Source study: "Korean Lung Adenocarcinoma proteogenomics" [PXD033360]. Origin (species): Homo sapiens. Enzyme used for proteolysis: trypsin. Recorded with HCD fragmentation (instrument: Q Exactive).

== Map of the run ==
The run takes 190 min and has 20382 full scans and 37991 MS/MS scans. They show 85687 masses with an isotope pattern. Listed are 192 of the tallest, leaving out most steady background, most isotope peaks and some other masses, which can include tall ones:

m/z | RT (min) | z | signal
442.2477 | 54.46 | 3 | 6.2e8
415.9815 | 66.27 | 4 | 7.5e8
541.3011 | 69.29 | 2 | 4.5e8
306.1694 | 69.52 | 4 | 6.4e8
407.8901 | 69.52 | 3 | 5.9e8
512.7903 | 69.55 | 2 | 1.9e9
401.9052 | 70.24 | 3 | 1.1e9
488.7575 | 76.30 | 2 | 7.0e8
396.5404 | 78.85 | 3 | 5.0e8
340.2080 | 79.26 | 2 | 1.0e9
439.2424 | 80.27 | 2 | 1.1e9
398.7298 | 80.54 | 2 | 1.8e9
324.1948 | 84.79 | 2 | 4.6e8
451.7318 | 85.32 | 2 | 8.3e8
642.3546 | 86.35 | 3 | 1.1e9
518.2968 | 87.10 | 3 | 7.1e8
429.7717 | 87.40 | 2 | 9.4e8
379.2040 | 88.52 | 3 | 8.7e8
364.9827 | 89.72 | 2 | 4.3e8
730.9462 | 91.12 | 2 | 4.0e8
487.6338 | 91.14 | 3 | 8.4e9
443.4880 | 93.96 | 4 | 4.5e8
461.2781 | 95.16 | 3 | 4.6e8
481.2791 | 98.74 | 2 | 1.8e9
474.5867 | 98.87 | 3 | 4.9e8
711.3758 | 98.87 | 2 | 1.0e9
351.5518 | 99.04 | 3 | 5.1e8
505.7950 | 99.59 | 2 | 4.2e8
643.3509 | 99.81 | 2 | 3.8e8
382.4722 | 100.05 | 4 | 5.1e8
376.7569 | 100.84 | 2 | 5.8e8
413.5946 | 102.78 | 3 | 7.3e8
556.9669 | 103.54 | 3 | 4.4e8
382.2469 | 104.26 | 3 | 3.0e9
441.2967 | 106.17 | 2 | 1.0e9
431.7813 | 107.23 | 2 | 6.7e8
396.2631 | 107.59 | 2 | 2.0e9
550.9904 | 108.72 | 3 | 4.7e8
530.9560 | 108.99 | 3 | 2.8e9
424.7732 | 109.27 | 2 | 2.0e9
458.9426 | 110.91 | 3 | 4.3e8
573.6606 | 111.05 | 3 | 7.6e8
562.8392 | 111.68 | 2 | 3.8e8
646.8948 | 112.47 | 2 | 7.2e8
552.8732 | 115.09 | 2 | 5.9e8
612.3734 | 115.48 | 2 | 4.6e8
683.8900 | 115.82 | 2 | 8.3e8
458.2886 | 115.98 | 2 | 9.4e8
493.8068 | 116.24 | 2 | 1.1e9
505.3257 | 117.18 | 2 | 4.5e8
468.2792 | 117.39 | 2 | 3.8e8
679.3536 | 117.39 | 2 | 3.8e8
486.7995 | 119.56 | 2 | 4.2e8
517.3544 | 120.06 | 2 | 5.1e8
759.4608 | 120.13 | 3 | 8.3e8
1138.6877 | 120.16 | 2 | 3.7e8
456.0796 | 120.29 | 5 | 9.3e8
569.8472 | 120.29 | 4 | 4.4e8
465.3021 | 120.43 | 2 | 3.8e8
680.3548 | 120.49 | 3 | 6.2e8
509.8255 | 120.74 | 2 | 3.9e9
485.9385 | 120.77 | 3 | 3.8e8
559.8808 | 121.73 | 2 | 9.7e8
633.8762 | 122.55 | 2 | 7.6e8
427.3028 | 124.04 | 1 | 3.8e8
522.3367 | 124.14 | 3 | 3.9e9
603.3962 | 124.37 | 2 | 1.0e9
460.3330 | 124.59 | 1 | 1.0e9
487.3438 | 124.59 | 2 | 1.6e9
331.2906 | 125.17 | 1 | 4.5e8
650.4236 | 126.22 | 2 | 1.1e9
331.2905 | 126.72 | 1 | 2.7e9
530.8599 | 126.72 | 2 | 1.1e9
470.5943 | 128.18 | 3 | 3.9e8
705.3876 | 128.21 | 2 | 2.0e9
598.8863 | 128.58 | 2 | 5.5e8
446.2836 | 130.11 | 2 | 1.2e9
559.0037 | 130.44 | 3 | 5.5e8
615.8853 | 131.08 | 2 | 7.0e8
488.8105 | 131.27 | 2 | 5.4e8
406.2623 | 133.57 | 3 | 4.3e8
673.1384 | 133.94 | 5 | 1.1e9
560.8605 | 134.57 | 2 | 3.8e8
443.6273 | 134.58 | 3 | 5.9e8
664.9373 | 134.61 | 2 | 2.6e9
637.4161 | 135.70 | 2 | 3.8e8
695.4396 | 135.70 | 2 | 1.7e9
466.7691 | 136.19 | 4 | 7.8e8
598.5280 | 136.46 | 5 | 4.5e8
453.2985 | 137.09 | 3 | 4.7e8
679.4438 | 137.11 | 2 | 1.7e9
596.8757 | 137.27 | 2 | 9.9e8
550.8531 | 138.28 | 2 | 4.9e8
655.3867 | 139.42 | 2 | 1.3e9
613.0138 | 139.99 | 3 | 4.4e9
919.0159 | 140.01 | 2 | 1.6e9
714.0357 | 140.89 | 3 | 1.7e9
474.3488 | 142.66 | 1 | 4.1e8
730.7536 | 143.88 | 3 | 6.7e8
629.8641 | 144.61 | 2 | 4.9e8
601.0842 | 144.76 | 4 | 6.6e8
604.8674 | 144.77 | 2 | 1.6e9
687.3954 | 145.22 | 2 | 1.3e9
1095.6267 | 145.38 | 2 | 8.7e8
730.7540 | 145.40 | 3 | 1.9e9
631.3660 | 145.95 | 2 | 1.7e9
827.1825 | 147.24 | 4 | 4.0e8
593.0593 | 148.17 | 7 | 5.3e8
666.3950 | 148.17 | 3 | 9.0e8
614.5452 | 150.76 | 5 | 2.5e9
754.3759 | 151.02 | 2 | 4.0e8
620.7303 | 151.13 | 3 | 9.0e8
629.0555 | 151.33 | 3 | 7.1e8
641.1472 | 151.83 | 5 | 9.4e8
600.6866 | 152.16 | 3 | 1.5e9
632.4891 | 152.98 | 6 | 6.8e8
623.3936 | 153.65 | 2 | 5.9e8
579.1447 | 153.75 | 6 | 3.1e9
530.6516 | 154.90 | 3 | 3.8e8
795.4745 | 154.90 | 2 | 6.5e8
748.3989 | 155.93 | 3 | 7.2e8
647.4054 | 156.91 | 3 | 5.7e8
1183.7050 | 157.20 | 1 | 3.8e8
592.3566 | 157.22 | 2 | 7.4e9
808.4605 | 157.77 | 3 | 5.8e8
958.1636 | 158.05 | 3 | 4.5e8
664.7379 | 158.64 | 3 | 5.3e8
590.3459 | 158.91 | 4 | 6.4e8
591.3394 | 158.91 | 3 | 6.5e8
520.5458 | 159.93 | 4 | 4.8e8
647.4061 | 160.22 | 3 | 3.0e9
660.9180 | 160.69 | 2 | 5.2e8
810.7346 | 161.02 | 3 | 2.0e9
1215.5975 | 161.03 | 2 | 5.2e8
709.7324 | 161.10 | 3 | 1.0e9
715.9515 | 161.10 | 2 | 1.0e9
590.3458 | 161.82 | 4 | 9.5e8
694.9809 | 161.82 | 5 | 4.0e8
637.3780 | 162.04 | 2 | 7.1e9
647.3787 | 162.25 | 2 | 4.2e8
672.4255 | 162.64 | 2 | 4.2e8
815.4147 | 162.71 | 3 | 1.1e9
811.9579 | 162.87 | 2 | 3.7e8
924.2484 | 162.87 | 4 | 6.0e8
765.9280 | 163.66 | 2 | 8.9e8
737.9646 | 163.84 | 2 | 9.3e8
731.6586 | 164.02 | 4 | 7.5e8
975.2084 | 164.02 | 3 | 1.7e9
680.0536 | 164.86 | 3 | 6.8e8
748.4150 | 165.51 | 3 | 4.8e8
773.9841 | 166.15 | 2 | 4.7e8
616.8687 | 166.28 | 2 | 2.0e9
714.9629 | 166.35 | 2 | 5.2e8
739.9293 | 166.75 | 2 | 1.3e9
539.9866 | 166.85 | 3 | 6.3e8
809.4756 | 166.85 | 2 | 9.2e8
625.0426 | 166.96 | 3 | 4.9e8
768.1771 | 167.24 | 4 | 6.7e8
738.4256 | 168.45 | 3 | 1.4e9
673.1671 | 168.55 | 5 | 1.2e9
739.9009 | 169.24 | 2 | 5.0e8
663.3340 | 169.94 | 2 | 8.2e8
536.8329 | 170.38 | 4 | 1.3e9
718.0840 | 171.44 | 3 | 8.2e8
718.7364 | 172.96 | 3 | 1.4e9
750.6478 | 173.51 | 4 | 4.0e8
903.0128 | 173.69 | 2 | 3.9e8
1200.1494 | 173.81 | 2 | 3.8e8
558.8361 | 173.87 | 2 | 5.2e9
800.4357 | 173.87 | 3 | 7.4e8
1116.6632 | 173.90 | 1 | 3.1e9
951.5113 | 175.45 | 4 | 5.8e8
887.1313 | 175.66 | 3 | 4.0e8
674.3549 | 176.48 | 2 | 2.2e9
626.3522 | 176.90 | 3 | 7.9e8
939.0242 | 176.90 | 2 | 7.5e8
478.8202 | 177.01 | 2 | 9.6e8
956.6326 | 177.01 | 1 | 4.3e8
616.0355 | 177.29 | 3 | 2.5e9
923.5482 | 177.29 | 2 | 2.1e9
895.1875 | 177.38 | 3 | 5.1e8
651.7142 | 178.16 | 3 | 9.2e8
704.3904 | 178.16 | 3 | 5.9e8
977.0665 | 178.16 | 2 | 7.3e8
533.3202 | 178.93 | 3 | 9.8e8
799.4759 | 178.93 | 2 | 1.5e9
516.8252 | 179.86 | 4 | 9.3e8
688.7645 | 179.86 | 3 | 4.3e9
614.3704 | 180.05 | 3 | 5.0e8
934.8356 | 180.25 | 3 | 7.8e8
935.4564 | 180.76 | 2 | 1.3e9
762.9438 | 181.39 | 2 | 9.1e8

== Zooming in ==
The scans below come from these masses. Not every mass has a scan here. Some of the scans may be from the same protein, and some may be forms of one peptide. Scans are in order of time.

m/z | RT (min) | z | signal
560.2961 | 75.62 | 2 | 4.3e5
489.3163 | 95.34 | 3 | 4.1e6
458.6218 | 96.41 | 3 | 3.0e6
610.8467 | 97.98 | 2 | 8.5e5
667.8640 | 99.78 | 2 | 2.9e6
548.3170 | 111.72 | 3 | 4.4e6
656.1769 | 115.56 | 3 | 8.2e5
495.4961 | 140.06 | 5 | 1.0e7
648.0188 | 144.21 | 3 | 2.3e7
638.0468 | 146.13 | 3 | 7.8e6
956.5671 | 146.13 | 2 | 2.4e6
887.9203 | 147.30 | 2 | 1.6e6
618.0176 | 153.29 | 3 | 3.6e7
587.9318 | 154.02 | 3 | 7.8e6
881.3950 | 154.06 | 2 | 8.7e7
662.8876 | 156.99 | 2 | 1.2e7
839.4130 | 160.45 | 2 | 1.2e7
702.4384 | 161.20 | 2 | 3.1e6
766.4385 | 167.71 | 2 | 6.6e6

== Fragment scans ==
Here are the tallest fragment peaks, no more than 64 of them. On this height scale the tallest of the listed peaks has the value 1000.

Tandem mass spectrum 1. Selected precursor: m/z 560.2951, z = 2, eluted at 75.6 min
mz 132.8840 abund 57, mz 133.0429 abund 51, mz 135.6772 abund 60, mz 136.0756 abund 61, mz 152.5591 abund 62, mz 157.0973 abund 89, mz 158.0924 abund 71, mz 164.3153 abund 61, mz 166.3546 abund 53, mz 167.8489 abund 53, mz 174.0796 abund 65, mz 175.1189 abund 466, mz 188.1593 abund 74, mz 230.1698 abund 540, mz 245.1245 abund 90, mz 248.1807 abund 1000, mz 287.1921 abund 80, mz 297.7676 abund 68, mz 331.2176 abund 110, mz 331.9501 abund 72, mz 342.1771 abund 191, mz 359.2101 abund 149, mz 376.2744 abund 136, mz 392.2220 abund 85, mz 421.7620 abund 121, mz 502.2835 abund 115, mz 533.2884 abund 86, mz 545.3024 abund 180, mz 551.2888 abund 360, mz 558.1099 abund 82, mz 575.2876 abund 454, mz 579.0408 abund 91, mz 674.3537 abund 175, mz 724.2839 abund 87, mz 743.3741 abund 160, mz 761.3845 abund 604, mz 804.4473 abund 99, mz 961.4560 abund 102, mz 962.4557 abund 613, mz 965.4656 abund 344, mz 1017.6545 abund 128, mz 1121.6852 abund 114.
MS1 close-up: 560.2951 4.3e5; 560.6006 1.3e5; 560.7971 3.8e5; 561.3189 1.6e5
Ions assigned:
- 175.1189: y1 +R
- 545.3024: y5
- 359.2101: b1 +(tmt)-E
- 575.2876: b3 +SE
- 674.3537: b4 +V
- 761.3845: b5 +S
- 158.0924: y1-NH3
- 245.1245: y2-NH3
- 342.1771: y3-NH3
- 743.3741: b5-H2O
- 331.2176: a1
- 551.2888: parent-H2O++
- 230.1698: cleaved tag
Interpretation: (tmt)-ESEVSPSR, probability 95%
Protein: Serologically defined colon cancer antigen 8 (SDCCAG8, Q86SQ7)

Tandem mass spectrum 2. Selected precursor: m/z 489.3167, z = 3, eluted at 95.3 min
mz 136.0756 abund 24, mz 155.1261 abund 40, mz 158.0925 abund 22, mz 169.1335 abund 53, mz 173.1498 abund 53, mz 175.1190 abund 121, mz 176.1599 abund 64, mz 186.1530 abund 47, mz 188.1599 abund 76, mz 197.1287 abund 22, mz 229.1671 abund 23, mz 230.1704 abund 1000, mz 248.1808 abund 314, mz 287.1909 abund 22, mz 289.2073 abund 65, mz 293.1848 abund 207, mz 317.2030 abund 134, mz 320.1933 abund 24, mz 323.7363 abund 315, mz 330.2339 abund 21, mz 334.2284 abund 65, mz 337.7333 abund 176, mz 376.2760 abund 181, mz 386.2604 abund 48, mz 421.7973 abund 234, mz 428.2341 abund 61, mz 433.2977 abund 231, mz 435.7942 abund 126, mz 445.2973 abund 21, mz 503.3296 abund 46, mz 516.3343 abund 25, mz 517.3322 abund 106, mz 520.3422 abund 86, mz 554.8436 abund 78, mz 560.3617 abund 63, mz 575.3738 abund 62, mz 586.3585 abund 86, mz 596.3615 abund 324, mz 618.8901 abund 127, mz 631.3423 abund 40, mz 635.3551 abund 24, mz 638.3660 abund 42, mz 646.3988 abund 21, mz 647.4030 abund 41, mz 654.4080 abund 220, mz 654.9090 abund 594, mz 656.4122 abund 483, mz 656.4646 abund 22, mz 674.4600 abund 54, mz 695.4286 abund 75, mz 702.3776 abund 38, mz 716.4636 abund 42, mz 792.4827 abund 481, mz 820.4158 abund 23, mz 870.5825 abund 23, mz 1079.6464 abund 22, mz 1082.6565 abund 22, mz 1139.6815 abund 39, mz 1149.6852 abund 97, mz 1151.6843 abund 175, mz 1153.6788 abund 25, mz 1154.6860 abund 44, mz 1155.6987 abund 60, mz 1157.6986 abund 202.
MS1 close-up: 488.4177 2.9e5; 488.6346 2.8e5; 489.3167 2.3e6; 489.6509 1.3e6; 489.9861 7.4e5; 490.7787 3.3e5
Ions assigned:
- 376.2760: y1 +K(tmt)
- 433.2977: y2 +G
- 596.3615: y3 +Y
- 695.4286: y4 +V
- 792.4827: y5 +P
- 575.3738: y6++ +K(tmt)
- 317.2030: b1 +(tmt)-S
- 674.4600: b2 +K(tmt)
- 337.7333: b2++
- 386.2604: b3++ +P
- 870.5825: b4 +V
- 435.7942: b4++
- 289.2073: a1
- 136.0756: imm. Y
- 230.1704: cleaved tag
Interpretation: (tmt)-SK(tmt)PVYGK(tmt), probability 99%
Protein: Kynurenine--oxoglutarate transaminase 3 (KYAT3, Q6YP21)

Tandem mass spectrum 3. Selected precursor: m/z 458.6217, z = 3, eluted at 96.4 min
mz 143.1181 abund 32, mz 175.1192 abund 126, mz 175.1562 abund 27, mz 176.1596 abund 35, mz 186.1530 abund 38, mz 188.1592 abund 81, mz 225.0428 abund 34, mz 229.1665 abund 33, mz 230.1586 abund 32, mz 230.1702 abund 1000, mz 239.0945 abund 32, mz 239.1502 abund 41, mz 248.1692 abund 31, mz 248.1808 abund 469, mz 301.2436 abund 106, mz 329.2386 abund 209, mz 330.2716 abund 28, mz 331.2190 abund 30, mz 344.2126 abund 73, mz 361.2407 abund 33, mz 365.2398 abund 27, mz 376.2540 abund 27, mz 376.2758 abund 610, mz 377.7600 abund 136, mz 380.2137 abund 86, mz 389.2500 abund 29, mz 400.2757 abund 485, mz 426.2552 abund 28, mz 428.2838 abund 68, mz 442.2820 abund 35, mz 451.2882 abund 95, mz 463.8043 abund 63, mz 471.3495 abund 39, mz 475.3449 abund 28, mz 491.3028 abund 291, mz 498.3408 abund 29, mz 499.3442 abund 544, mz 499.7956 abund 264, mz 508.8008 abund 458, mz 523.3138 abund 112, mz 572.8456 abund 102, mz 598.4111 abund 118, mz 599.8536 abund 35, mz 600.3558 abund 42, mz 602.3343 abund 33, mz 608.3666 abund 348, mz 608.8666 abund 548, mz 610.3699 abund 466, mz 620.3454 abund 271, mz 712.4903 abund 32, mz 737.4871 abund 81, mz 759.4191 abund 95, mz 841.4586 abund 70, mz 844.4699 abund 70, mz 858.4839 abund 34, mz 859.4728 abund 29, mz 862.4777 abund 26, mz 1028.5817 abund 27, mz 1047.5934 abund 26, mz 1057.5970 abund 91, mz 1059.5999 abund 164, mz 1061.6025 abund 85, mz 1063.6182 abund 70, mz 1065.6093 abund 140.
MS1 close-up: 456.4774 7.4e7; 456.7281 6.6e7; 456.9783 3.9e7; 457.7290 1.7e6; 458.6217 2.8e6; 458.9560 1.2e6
Ions assigned:
- 376.2758: y1 +K(tmt)
- 491.3028: y2 +D
- 620.3454: y3 +E
- 523.3138: y7++
- 329.2386: b1 +(tmt)-V
- 400.2757: b2 +A
- 499.3442: b3 +V
- 598.4111: b4 +V
- 377.7600: b5++ +R
- 442.2820: b6++ +E
- 499.7956: b7++ +D
- 602.3343: y3-H2O
- 759.4191: y4-NH3
- 380.2137: y4-NH3++
- 858.4839: y5-NH3
- 737.4871: b5-NH3
- 301.2436: a1
- 471.3495: a3
- 230.1702: cleaved tag
Interpretation: (tmt)-VAVVREDK(tmt), probability 99%
Protein: DNA polymerase delta subunit 3 (POLD3, Q15054)

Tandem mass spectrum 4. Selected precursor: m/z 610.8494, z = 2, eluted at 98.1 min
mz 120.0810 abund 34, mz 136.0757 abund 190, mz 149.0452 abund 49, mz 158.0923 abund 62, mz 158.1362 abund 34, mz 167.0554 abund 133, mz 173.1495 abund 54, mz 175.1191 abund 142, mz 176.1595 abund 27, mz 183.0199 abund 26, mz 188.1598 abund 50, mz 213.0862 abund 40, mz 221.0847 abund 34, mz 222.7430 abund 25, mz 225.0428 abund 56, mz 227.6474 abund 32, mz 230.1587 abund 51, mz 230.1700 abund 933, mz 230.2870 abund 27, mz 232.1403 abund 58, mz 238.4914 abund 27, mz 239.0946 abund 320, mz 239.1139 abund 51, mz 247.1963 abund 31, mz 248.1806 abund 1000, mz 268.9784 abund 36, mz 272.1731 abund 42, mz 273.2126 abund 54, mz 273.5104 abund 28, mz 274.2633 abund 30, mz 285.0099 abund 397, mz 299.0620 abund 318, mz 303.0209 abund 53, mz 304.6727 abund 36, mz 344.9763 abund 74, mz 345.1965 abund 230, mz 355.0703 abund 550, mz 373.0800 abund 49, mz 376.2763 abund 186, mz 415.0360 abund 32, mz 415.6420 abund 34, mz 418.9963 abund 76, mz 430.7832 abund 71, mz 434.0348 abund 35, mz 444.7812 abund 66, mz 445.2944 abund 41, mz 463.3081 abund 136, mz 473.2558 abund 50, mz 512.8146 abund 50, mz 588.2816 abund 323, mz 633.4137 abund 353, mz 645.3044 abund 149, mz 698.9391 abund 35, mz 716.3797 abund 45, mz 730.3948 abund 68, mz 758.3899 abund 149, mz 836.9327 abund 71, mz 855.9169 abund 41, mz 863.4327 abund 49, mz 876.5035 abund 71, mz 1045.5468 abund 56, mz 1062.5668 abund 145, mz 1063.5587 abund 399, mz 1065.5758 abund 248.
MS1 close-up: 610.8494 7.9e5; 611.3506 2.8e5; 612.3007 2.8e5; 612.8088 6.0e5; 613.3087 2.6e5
Ions assigned:
- 376.2763: y1 +K(tmt)
- 463.3081: y2 +S
- 633.4137: y4 +GL
- 876.5035: y6 +QN(deam)
- 345.1965: b1 +(tmt)-D
- 473.2558: b2 +Q
- 588.2816: b3 +N(deam)
- 645.3044: b4 +G
- 758.3899: b5 +L
- 445.2944: y2-H2O
- 730.3948: a5
- 230.1700: cleaved tag
Interpretation: (tmt)-DQN(deam)GLSK(tmt), probability 99%
Protein: Heterogeneous nuclear ribonucleoprotein A0 (HNRNPA0, Q13151)

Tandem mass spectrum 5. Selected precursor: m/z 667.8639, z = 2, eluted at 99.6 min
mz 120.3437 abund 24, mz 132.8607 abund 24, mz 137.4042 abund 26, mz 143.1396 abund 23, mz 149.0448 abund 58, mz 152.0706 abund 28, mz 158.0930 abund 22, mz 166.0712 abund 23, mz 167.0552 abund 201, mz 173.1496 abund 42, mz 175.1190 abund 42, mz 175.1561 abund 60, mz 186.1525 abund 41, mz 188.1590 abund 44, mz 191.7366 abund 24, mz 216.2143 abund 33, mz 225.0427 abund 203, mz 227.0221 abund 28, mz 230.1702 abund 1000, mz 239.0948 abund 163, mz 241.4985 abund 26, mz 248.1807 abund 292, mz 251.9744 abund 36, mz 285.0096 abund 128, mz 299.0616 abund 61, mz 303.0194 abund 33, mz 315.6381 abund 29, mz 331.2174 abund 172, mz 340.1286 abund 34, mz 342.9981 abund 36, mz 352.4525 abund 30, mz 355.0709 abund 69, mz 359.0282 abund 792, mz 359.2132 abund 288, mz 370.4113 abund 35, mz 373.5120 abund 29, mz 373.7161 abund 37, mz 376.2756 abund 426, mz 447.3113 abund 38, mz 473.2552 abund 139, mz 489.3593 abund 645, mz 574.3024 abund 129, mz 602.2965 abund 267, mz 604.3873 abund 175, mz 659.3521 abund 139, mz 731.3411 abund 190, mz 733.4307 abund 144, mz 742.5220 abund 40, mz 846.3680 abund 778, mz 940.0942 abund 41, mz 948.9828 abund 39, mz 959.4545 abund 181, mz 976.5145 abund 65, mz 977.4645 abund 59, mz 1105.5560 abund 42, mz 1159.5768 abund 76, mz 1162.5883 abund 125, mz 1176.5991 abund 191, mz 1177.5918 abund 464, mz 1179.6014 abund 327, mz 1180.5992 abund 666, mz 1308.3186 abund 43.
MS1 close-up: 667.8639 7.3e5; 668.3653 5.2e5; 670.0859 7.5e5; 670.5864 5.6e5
Ions assigned:
- 376.2756: y1 +K(tmt)
- 489.3593: y2 +L
- 604.3873: y3 +D
- 733.4307: y4 +E
- 976.5145: y6 +NE
- 359.2132: b1 +(tmt)-E
- 473.2552: b2 +N
- 602.2965: b3 +E
- 731.3411: b4 +E
- 846.3680: b5 +D
- 959.4545: b6 +L
- 331.2174: a1
- 574.3024: a3
- 659.3521: parent-NH3++
- 230.1702: cleaved tag
Interpretation: (tmt)-ENEEDLK(tmt), probability 99%
Protein: Dynein axonemal assembly factor 5 (DNAAF5, Q86Y56)

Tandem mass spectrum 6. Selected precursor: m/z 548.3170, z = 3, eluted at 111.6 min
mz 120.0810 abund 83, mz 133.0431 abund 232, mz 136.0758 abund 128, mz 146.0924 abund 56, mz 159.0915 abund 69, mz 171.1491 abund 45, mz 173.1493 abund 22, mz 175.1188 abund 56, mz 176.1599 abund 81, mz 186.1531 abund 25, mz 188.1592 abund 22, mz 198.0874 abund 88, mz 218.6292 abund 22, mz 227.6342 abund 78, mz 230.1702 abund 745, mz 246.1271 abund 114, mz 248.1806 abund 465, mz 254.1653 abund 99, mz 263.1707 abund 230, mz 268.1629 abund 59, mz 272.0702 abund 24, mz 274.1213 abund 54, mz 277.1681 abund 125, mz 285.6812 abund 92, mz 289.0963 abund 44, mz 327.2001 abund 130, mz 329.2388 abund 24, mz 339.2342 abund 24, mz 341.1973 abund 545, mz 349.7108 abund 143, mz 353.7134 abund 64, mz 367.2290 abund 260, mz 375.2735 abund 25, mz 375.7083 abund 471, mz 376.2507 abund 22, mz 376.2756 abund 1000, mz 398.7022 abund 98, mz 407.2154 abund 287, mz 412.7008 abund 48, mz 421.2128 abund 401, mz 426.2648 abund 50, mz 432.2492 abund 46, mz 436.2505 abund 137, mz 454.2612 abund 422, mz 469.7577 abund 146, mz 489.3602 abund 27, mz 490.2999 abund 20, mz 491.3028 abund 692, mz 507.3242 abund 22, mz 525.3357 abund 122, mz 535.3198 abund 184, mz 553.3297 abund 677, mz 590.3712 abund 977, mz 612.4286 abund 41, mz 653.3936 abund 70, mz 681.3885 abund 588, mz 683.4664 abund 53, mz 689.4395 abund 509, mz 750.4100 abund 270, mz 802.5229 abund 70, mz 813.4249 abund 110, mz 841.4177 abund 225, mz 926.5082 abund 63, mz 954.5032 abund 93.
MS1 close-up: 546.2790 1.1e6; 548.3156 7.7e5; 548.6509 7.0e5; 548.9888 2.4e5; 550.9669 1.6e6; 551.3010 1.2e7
Ions assigned:
- 376.2756: y1 +K(tmt)
- 491.3028: y2 +D
- 590.3712: y3 +V
- 689.4395: y4 +V
- 802.5229: y5 +L
- 367.2290: b1 +(tmt)-H
- 454.2612: b2 +S
- 227.6342: b2++
- 553.3297: b3 +V
- 277.1681: b3++
- 681.3885: b4 +Q
- 341.1973: b4++
- 841.4177: b5 +C(cam)
- 421.2128: b5++
- 954.5032: b6 +L
- 436.2505: b2-H2O
- 218.6292: b2-H2O++
- 535.3198: b3-H2O
- 268.1629: b3-H2O++
- 412.7008: b5-NH3++
- 339.2342: a1
- 426.2648: a2
- 525.3357: a3
- 653.3936: a4
- 813.4249: a5
- 926.5082: a6
- 246.1271: int C(cam)L-CO
- 274.1213: int C(cam)L
- 289.0963: int QC(cam)
- 133.0431: imm. C(cam)
- 230.1702: cleaved tag
Interpretation: (tmt)-HSVQC(cam)LVVDK(tmt), probability 99%
Protein: Rab proteins geranylgeranyltransferase component A 1 (CHM, P24386)

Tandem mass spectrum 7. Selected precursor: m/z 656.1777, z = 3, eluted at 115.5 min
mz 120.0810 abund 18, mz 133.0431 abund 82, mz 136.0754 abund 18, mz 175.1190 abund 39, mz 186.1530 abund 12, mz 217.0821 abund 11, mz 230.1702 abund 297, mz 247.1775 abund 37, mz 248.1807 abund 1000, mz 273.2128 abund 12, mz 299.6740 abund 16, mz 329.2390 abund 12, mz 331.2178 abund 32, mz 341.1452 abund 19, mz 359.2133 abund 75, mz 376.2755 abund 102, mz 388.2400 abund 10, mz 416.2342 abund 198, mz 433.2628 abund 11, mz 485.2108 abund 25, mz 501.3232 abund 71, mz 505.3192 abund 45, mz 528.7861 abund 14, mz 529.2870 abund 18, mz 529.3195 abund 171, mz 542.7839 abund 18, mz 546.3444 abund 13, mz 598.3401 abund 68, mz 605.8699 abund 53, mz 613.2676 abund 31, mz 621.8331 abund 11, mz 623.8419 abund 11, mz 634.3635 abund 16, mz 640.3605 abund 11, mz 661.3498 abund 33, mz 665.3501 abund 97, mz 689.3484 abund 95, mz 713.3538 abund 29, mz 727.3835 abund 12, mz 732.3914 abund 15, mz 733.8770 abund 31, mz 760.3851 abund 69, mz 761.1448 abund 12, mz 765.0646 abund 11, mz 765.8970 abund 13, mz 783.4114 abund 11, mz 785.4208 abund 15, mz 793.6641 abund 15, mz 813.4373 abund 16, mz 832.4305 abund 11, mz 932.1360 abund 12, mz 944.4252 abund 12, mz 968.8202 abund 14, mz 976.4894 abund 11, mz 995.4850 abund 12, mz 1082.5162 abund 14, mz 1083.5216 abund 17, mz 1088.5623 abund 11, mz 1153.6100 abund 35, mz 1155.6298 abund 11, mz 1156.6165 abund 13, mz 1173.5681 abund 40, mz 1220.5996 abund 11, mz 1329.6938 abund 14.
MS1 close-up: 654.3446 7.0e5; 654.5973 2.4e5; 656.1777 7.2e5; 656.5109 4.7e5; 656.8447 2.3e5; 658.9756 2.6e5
Ions assigned: no assignments
Interpretation: unknown

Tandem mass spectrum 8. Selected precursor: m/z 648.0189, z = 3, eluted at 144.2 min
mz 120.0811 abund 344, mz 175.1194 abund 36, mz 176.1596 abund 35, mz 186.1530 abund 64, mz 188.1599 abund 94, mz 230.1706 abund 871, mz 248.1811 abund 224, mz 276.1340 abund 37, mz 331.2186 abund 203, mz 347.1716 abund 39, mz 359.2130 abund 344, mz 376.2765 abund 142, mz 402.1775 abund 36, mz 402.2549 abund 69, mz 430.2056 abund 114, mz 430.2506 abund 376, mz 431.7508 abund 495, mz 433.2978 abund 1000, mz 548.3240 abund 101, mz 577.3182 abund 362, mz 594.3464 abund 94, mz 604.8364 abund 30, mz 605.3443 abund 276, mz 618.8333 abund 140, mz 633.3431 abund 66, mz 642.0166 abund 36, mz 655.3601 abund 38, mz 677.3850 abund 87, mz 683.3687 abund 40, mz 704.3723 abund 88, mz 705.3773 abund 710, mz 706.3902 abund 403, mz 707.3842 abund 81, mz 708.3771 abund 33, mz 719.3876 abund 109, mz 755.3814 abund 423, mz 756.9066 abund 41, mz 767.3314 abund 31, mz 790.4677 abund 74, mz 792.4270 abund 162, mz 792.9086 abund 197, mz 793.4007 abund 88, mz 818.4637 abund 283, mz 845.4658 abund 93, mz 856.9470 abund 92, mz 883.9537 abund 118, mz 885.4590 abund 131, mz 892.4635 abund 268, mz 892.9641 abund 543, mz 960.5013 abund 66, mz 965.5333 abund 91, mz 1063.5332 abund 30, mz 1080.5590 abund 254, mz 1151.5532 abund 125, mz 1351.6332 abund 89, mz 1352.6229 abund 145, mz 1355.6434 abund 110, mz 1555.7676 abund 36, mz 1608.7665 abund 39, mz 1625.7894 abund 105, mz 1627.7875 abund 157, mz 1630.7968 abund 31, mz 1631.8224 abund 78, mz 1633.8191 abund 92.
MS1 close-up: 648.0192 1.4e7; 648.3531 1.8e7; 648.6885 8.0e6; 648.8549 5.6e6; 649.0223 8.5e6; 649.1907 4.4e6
Ions assigned:
- 376.2765: y1 +K(tmt)
- 433.2978: y2 +G
- 548.3240: y3 +D
- 605.3443: y4 +G
- 706.3902: y5 +T
- 431.7508: y6++ +R
- 683.3687: y10++
- 756.9066: y11++ +F
- 792.4270: y12++ +A
- 359.2130: b1 +(tmt)-E
- 430.2506: b2 +A
- 577.3182: b3 +F
- 705.3773: b4 +Q
- 818.4637: b5 +L
- 965.5333: b6 +F
- 1080.5590: b7 +D
- 618.8333: b8++ +R
- 755.3814: b11++ +TGD
- 845.4658: y6-NH3
- 960.5013: y7-NH3
- 1063.5332: b7-NH3
- 331.2186: a1
- 402.2549: a2
- 677.3850: a4
- 790.4677: a5
- 642.0166: parent-H2O+++
- 276.1340: int FQ
- 347.1716: int AFQ
- 430.2056: int DRTG
- 120.0811: imm. F
- 230.1706: cleaved tag
Interpretation: (tmt)-EAFQLFDRTGDGK(tmt), probability 99%
Protein: Myosin light polypeptide 6 (MYL6, P60660)

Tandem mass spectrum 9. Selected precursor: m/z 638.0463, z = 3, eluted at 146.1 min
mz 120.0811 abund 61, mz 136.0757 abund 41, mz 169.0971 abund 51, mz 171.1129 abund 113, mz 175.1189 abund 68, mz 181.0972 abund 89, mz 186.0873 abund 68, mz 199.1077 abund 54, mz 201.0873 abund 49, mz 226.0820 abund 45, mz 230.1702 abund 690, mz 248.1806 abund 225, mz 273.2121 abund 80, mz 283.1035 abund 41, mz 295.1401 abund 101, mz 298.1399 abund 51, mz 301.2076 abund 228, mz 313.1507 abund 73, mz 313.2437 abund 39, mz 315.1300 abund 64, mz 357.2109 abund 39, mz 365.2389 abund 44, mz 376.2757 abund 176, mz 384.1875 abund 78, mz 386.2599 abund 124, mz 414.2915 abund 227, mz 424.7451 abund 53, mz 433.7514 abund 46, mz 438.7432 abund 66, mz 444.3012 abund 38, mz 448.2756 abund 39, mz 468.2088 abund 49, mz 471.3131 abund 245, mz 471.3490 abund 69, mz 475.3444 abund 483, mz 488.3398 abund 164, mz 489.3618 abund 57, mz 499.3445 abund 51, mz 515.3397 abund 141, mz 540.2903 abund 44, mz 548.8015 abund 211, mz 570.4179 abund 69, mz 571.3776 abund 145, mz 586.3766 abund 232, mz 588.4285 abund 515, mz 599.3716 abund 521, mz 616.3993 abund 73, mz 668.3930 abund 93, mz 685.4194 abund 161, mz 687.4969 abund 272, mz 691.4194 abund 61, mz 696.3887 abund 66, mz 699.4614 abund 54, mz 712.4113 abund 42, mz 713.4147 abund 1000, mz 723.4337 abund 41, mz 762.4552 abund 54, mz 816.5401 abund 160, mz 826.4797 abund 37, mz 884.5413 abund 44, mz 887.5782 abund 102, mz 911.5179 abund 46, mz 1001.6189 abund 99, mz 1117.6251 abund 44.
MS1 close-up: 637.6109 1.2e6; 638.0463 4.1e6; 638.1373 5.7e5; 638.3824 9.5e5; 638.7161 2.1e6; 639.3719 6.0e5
Ions assigned:
- 475.3444: y2 +K(tmt)V
- 588.4285: y3 +L
- 687.4969: y4 +V
- 816.5401: y5 +E
- 887.5782: y6 +A
- 1001.6189: y7 +N
- 301.2076: b1 +(tmt)-A
- 414.2915: b2 +L
- 471.3131: b3 +G
- 599.3716: b4 +Q
- 713.4147: b5 +N
- 911.5179: b7 +PT
- 570.4179: y3-H2O
- 712.4113: y11-H2O++
- 696.3887: b5-NH3
- 273.2121: a1
- 571.3776: a4
- 685.4194: a5
- 171.1129: int LG
- 181.0972: int PT-H2O
- 186.0873: int GQ
- 199.1077: int PT
- 201.0873: int AE
- 295.1401: int NPT-H2O
- 313.1507: int NPT
- 315.1300: int NAE
- 384.1875: int PTNA
- 471.3490: int LK(tmt)
- 699.4614: int EVLK(tmt)
- 230.1702: cleaved tag
Interpretation: (tmt)-ALGQNPTNAEVLK(tmt)V, probability 99%
Protein: Myosin light polypeptide 6 (MYL6, P60660) (or a close relative)

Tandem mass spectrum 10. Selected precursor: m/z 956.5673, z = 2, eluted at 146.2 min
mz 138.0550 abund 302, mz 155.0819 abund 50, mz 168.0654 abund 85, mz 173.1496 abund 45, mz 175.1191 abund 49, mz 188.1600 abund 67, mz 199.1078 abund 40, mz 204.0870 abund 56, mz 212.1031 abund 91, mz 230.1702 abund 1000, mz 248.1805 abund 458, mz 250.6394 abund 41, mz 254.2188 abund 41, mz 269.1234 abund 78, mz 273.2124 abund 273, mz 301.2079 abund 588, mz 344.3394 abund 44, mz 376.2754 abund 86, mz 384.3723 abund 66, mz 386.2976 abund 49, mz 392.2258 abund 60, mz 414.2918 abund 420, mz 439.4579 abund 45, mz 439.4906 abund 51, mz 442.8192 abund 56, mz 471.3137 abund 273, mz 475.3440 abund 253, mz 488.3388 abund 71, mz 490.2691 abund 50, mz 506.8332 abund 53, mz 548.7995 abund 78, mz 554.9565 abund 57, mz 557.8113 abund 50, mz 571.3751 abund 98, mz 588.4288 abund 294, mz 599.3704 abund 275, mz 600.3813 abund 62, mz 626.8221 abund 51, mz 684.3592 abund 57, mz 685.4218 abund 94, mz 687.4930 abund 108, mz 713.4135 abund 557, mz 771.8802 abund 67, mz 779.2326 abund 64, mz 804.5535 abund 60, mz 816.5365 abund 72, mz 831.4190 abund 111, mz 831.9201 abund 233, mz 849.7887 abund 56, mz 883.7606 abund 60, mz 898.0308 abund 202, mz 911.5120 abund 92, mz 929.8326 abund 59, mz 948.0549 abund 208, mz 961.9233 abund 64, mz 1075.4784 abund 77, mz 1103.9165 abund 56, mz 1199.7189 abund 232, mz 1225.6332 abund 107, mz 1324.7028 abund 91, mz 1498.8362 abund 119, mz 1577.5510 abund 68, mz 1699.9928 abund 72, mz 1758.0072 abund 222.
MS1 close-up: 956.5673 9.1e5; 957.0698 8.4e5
The same neutral mass as scan 9, in a different charge state and at about the same time. Shared peaks include scan 9's b3, b4, b5, b7, y2, y3, y4 and y5.
Ions assigned:
- 475.3440: y2 +K(tmt)V
- 588.4288: y3 +L
- 687.4930: y4 +V
- 816.5365: y5 +E
- 1199.7189: y9
- 1498.8362: y12 +GQN
- 301.2079: b1 +(tmt)-A
- 414.2918: b2 +L
- 471.3137: b3 +G
- 599.3704: b4 +Q
- 713.4135: b5 +N
- 911.5120: b7 +PT
- 1225.6332: b10 +NAE
- 1324.7028: b11 +V
- 898.0308: b13++ +LK(tmt)
- 273.2124: a1
- 386.2976: a2
- 571.3751: a4
- 685.4218: a5
- 948.0549: parent-NH3++
- 199.1078: int PT
- 212.1031: int NP
- 230.1702: cleaved tag
Interpretation: (tmt)-ALGQNPTNAEVLK(tmt)V, probability 99%
Protein: Myosin light polypeptide 6 (MYL6, P60660) (or a close relative)

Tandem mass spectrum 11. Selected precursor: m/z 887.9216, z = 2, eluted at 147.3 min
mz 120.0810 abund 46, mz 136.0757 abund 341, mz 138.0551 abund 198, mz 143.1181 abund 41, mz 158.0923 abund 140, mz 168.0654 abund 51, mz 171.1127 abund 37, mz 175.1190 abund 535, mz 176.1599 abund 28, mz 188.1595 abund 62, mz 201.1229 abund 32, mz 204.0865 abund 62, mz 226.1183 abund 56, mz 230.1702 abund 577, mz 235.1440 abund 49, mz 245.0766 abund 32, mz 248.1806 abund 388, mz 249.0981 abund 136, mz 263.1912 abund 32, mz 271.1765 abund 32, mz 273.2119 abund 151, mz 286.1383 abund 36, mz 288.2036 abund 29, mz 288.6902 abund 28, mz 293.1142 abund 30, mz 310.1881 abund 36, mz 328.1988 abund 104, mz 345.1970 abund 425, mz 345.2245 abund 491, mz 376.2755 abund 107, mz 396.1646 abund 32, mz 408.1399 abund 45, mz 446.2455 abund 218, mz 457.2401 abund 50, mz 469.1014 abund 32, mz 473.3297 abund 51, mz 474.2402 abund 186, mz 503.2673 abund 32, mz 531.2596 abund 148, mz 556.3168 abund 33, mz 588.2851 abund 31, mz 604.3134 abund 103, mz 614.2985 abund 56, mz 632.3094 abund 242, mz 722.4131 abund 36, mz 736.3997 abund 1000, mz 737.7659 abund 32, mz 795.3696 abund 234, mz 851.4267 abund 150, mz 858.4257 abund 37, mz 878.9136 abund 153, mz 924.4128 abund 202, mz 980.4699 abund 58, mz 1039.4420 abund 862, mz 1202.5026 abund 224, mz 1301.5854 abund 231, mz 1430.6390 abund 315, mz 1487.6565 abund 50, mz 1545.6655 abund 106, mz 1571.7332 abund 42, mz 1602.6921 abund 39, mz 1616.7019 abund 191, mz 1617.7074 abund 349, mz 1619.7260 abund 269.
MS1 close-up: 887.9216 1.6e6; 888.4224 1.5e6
Ions assigned:
- 175.1190: y1 +R
- 288.2036: y2 +L
- 345.2245: y3 +G
- 736.3997: y6 +YVE
- 851.4267: y7 +D
- 980.4699: y8 +E
- 345.1970: b1 +(tmt)-D
- 474.2402: b2 +Q(deam)
- 531.2596: b3 +G
- 632.3094: b4 +T
- 795.3696: b5 +Y
- 924.4128: b6 +E
- 1039.4420: b7 +D
- 1202.5026: b8 +Y
- 1301.5854: b9 +V
- 158.0923: y1-NH3
- 271.1765: y2-NH3
- 328.1988: y3-NH3
- 457.2401: y4-NH3
- 614.2985: b4-H2O
- 446.2455: a2
- 503.2673: a3
- 604.3134: a4
- 878.9136: parent-H2O++
- 143.1181: int GL-CO
- 171.1127: int GL
- 245.0766: int ED
- 286.1383: int VEG
- 293.1142: int YE
- 408.1399: int YED
- 136.0757: imm. Y
- 230.1702: cleaved tag
Interpretation: (tmt)-DQ(deam)GTYEDYVEGLR, probability 99%
Protein: Myosin light polypeptide 6 (MYL6, P60660)

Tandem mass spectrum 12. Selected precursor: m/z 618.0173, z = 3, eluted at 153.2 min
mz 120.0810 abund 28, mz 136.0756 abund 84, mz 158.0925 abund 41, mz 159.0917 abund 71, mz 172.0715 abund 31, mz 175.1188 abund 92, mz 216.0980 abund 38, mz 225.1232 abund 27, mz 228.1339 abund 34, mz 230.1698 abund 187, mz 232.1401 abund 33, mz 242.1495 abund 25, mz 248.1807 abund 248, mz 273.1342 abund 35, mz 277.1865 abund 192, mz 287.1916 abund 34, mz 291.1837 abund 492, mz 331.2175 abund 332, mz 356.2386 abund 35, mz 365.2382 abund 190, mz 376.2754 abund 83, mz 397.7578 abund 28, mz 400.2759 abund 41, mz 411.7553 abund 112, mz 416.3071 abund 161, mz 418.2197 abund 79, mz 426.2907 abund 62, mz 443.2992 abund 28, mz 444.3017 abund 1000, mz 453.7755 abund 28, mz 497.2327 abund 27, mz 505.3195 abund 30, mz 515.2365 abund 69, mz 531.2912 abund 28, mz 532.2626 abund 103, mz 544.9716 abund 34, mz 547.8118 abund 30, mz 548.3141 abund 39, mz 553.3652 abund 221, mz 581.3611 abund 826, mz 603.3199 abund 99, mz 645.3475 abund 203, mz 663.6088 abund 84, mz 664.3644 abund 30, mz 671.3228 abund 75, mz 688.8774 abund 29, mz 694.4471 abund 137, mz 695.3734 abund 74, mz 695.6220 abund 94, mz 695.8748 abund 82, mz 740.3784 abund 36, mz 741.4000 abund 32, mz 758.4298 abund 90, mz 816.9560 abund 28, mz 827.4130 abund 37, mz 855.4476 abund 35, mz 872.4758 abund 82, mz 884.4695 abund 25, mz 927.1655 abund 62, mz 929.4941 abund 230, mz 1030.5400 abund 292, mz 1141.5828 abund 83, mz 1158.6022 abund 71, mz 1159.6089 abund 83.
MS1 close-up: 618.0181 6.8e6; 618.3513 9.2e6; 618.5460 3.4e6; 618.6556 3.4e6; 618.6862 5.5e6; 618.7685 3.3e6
Ions assigned:
- 175.1188: y1 +R
- 232.1401: y2 +G
- 418.2197: y3 +W
- 532.2626: y4 +N
- 645.3475: y5 +L
- 758.4298: y6 +L
- 872.4758: y7 +N
- 929.4941: y8 +G
- 1030.5400: y9 +T
- 1158.6022: y10 +Q
- 331.2175: b1 +(tmt)-T
- 444.3017: b2 +L
- 581.3611: b3 +H
- 291.1837: b3++
- 694.4471: b4 +L
- 411.7553: b5++ +Q
- 547.8118: b8++ +TGN
- 158.0925: y1-NH3
- 515.2365: y4-NH3
- 741.4000: y6-NH3
- 855.4476: y7-NH3
- 1141.5828: y10-NH3
- 695.8748: y12-H2O++
- 426.2907: b2-H2O
- 416.3071: a2
- 553.3652: a3
- 172.0715: int GN
- 228.1339: int NL
- 242.1495: int LQ
- 159.0917: imm. W
- 230.1698: cleaved tag
- 548.3141: b8++ isotope
- 1159.6089: y10 isotope
Interpretation: (tmt)-TLHLQTGNLLNWGR, probability 99%
Protein: Glutamate--cysteine ligase regulatory subunit (GCLM, P48507)

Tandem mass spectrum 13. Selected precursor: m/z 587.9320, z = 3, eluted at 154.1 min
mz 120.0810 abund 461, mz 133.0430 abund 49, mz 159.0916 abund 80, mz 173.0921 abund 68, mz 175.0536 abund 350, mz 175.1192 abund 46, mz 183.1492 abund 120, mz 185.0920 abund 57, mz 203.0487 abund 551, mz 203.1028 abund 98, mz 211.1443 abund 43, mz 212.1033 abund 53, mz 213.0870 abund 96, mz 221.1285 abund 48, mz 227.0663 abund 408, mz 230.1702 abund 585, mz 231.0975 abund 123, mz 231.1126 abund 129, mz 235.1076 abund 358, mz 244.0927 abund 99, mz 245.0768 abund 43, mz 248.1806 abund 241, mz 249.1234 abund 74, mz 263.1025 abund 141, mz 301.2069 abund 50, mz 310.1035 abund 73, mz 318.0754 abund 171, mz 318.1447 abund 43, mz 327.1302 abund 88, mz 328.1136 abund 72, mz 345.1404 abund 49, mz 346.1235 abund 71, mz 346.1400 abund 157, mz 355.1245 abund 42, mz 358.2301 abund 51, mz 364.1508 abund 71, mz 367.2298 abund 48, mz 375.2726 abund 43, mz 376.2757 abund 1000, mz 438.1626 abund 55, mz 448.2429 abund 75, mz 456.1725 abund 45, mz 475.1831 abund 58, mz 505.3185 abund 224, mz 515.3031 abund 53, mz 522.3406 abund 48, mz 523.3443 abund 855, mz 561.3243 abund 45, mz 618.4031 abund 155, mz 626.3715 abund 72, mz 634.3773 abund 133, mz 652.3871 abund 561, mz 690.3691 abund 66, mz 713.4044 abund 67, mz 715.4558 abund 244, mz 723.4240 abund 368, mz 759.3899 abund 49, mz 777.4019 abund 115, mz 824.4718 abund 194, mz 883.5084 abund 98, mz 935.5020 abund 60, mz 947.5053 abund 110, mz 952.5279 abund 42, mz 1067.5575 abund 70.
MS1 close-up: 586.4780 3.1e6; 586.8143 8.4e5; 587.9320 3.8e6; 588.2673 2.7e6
Ions assigned:
- 376.2757: y1 +K(tmt)
- 523.3443: y2 +F
- 652.3871: y3 +E
- 723.4240: y4 +A
- 824.4718: y5 +T
- 952.5279: y6 +Q
- 1067.5575: y7 +D
- 203.0487: b1 +(ac)-C(cam)
- 318.0754: b2 +D
- 634.3773: y3-H2O
- 935.5020: y6-NH3
- 175.0536: a1
- 173.0921: int TA
- 203.1028: int TE-CO
- 213.0870: int TE-H2O
- 221.1285: int FT-CO
- 227.0663: int ED-H2O
- 231.0975: int TE
- 231.1126: int FT-H2O
- 235.1076: int DF-CO
- 244.0927: int DQ
- 245.0768: int ED
- 249.1234: int FT
- 263.1025: int DF
- 327.1302: int DQT-H2O
- 328.1136: int TED-H2O
- 345.1404: int DQT
- 346.1235: int TED
- 346.1400: int DFT-H2O
- 364.1508: int DFT
- 120.0810: imm. F
- 133.0430: imm. C(cam)
- 230.1702: cleaved tag
Interpretation: (ac)-C(cam)DFTEDQTAEFK(tmt), probability 99%
Protein: Myosin light polypeptide 6 (MYL6, P60660)

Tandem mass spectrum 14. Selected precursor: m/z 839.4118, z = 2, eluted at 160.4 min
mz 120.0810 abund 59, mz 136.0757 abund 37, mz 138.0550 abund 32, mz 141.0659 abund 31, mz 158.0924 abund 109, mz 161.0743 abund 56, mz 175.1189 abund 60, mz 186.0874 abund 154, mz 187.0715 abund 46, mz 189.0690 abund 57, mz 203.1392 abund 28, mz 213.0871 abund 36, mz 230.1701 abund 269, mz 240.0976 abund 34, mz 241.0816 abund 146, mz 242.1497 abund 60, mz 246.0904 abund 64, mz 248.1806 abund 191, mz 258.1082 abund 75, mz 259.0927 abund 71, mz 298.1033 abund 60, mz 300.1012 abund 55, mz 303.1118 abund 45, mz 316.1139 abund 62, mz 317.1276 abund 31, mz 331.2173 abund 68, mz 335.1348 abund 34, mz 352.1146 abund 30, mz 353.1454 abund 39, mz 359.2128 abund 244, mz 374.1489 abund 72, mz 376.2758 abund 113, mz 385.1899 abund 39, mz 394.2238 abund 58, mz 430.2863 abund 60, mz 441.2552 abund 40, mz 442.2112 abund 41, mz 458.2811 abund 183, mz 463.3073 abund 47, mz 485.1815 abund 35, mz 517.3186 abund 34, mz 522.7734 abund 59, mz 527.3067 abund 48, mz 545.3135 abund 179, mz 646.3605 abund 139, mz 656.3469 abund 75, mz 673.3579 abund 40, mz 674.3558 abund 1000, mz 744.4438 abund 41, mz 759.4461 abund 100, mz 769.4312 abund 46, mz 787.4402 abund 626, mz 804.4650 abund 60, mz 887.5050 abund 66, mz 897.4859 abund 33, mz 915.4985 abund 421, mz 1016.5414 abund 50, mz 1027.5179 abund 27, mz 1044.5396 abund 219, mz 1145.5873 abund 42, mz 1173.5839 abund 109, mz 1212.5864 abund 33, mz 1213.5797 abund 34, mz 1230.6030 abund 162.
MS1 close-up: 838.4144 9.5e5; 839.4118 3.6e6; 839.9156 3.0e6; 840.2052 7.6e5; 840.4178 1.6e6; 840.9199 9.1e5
Ions assigned:
- 203.1392: y2 +AI
- 359.2128: b1 +(tmt)-E
- 458.2811: b2 +V
- 545.3135: b3 +S
- 674.3558: b4 +E
- 787.4402: b5 +L
- 915.4985: b6 +Q
- 1044.5396: b7 +E
- 1173.5839: b8 +E
- 1230.6030: b9 +G
- 527.3067: b3-H2O
- 656.3469: b4-H2O
- 769.4312: b5-H2O
- 897.4859: b6-H2O
- 1027.5179: b7-NH3
- 1212.5864: b9-H2O
- 1213.5797: b9-NH3
- 331.2173: a1
- 430.2863: a2
- 517.3186: a3
- 646.3605: a4
- 759.4461: a5
- 887.5050: a6
- 1016.5414: a7
- 1145.5873: a8
- 158.0924: int NA-CO
- 161.0743: int GM-CO
- 186.0874: int NA
- 187.0715: int EG
- 189.0690: int GM
- 240.0976: int QE-H2O
- 241.0816: int EE-H2O
- 242.1497: int LQ
- 246.0904: int MN
- 258.1082: int QE
- 259.0927: int EE
- 298.1033: int EEG-H2O
- 303.1118: int GMN
- 316.1139: int EEG
- 317.1276: int MNA
- 374.1489: int GMNA
- 230.1701: cleaved tag
Interpretation: (tmt)-EVSELQEEGMNAI, probability 99%
Protein: Alpha-parvin (PARVA, Q9NVD7)

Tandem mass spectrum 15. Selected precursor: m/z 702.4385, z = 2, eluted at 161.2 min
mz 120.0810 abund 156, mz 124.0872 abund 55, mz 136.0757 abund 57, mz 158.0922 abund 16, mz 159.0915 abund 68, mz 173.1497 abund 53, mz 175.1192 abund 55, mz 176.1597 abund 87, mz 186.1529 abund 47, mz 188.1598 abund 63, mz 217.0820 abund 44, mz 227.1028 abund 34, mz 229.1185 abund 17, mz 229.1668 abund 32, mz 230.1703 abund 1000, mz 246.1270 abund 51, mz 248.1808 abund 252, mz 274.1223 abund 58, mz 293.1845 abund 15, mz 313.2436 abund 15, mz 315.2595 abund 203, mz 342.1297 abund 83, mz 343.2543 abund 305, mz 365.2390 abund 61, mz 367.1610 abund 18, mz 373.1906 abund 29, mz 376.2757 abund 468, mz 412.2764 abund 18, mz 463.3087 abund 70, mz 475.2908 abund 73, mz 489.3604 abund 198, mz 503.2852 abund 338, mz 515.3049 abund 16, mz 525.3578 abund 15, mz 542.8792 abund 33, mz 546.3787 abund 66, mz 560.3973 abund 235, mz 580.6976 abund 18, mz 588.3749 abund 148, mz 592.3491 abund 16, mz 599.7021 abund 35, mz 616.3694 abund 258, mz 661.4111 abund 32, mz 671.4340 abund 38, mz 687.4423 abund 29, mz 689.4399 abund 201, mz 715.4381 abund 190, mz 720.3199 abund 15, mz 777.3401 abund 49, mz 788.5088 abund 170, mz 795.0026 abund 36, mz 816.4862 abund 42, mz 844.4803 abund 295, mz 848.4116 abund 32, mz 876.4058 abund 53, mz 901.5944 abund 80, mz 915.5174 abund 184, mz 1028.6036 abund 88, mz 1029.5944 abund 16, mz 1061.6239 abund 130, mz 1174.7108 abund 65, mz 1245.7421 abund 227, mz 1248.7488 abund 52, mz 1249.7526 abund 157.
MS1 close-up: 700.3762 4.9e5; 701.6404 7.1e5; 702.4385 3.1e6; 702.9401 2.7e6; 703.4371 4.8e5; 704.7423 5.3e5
Ions assigned:
- 376.2757: y1 +K(tmt)
- 489.3604: y2 +L
- 560.3973: y3 +A
- 689.4399: y4 +E
- 788.5088: y5 +V
- 901.5944: y6 +I
- 1061.6239: y7 +C(cam)
- 343.2543: b1 +(tmt)-L
- 503.2852: b2 +C(cam)
- 616.3694: b3 +I
- 715.4381: b4 +V
- 844.4803: b5 +E
- 915.5174: b6 +A
- 1028.6036: b7 +L
- 671.4340: y4-H2O
- 315.2595: a1
- 475.2908: a2
- 588.3749: a3
- 687.4423: a4
- 816.4862: a5
- 229.1185: int VE
- 246.1270: int C(cam)I-CO
- 274.1223: int C(cam)I
- 373.1906: int C(cam)IV
- 230.1703: cleaved tag
Interpretation: (tmt)-LC(cam)IVEALK(tmt), probability 99%
Protein: CD2-associated protein (CD2AP, Q9Y5K6)

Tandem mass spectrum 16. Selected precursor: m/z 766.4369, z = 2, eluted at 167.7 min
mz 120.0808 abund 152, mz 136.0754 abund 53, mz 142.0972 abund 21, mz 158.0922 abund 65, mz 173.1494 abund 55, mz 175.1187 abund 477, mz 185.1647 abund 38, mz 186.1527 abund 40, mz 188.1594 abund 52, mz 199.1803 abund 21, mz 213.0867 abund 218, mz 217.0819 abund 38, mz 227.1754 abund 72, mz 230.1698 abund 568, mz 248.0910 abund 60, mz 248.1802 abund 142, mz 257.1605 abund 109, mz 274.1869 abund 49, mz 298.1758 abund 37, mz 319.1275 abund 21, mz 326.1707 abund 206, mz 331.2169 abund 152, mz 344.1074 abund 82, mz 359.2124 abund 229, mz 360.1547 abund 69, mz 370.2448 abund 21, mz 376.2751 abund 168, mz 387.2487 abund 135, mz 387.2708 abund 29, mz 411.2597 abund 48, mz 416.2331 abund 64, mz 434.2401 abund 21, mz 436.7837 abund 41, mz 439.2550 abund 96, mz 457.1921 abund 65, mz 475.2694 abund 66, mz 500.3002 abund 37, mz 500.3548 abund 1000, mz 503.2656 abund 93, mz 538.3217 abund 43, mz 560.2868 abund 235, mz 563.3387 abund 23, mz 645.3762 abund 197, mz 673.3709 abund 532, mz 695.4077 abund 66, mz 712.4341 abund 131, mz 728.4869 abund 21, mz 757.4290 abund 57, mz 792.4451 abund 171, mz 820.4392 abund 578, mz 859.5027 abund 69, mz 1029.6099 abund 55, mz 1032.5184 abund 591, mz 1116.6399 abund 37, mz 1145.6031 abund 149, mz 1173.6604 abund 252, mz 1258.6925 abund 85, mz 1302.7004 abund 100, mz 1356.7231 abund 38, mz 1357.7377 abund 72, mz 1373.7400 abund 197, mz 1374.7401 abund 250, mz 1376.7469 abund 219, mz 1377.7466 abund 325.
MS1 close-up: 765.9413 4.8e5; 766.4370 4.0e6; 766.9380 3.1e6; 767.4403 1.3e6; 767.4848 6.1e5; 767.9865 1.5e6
Ions assigned:
- 175.1187: y1 +R
- 274.1869: y2 +V
- 387.2708: y3 +L
- 500.3548: y4 +L
- 712.4341: y6 +PD
- 859.5027: y7 +F
- 1029.6099: y9 +GL
- 1116.6399: y10 +S
- 1173.6604: y11 +G
- 359.2124: b1 +(tmt)-E
- 416.2331: b2 +G
- 503.2656: b3 +S
- 560.2868: b4 +G
- 673.3709: b5 +L
- 820.4392: b6 +F
- 1032.5184: b8 +PD
- 1145.6031: b9 +L
- 1258.6925: b10 +L
- 158.0922: y1-NH3
- 257.1605: y2-NH3
- 370.2448: y3-NH3
- 695.4077: y6-NH3
- 331.2169: a1
- 475.2694: a3
- 645.3762: a5
- 792.4451: a6
- 757.4290: parent-H2O++
- 199.1803: int LL-CO
- 213.0867: int PD
- 227.1754: int LL
- 326.1707: int PDL
- 360.1547: int FPD
- 439.2550: int PDLL
- 538.3217: int PDLLV
- 120.0808: imm. F
- 230.1698: cleaved tag
Interpretation: (tmt)-EGSGLFPDLLVR, probability 99%
Protein: Dynein axonemal assembly factor 5 (DNAAF5, Q86Y56)

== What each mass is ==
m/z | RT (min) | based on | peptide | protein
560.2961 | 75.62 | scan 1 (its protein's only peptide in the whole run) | (tmt)-ESEVSPSR | SDCCAG8 (rests on one peptide)
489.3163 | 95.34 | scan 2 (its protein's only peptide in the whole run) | (tmt)-SK(tmt)PVYGK(tmt) | KYAT3 (rests on one peptide)
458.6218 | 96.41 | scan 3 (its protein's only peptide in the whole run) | (tmt)-VAVVREDK(tmt) | POLD3 (rests on one peptide)
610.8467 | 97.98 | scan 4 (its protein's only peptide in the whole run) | (tmt)-DQN(deam)GLSK(tmt) | HNRNPA0 (rests on one peptide)
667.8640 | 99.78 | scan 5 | (tmt)-ENEEDLK(tmt) | DNAAF5
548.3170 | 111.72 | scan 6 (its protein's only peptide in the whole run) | (tmt)-HSVQC(cam)LVVDK(tmt) | CHM (rests on one peptide)
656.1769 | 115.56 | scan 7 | unknown | -
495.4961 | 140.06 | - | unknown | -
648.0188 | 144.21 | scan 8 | (tmt)-EAFQLFDRTGDGK(tmt) | MYL6
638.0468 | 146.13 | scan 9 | (tmt)-ALGQNPTNAEVLK(tmt)V | MYL6 (or a close relative)
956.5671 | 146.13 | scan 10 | (tmt)-ALGQNPTNAEVLK(tmt)V | MYL6 (or a close relative)
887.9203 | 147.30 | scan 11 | (tmt)-DQ(deam)GTYEDYVEGLR | MYL6
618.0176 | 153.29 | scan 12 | (tmt)-TLHLQTGNLLNWGR | GCLM
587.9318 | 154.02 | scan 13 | (ac)-C(cam)DFTEDQTAEFK(tmt) | MYL6
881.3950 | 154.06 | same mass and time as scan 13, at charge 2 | (ac)-C(cam)DFTEDQTAEFK(tmt) | MYL6
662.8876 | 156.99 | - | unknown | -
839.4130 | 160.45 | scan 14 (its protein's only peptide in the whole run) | (tmt)-EVSELQEEGMNAI | PARVA (rests on one peptide)
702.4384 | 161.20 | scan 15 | (tmt)-LC(cam)IVEALK(tmt) | CD2AP
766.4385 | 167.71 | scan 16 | (tmt)-EGSGLFPDLLVR | DNAAF5

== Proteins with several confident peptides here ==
- Scans 5 and 16: 2 peptides of Dynein axonemal assembly factor 5 (DNAAF5, Q86Y56). These scans cover residues 319-325 and 815-826 of its 855 residues.
- Scans 8, 9, 10, 11 and 13: 4 peptides of Myosin light polypeptide 6 (MYL6, P60660). These scans cover residues 2-26, 38-51 and 82-94 of its 151 residues. 1 of the peptides could also come from a close relative.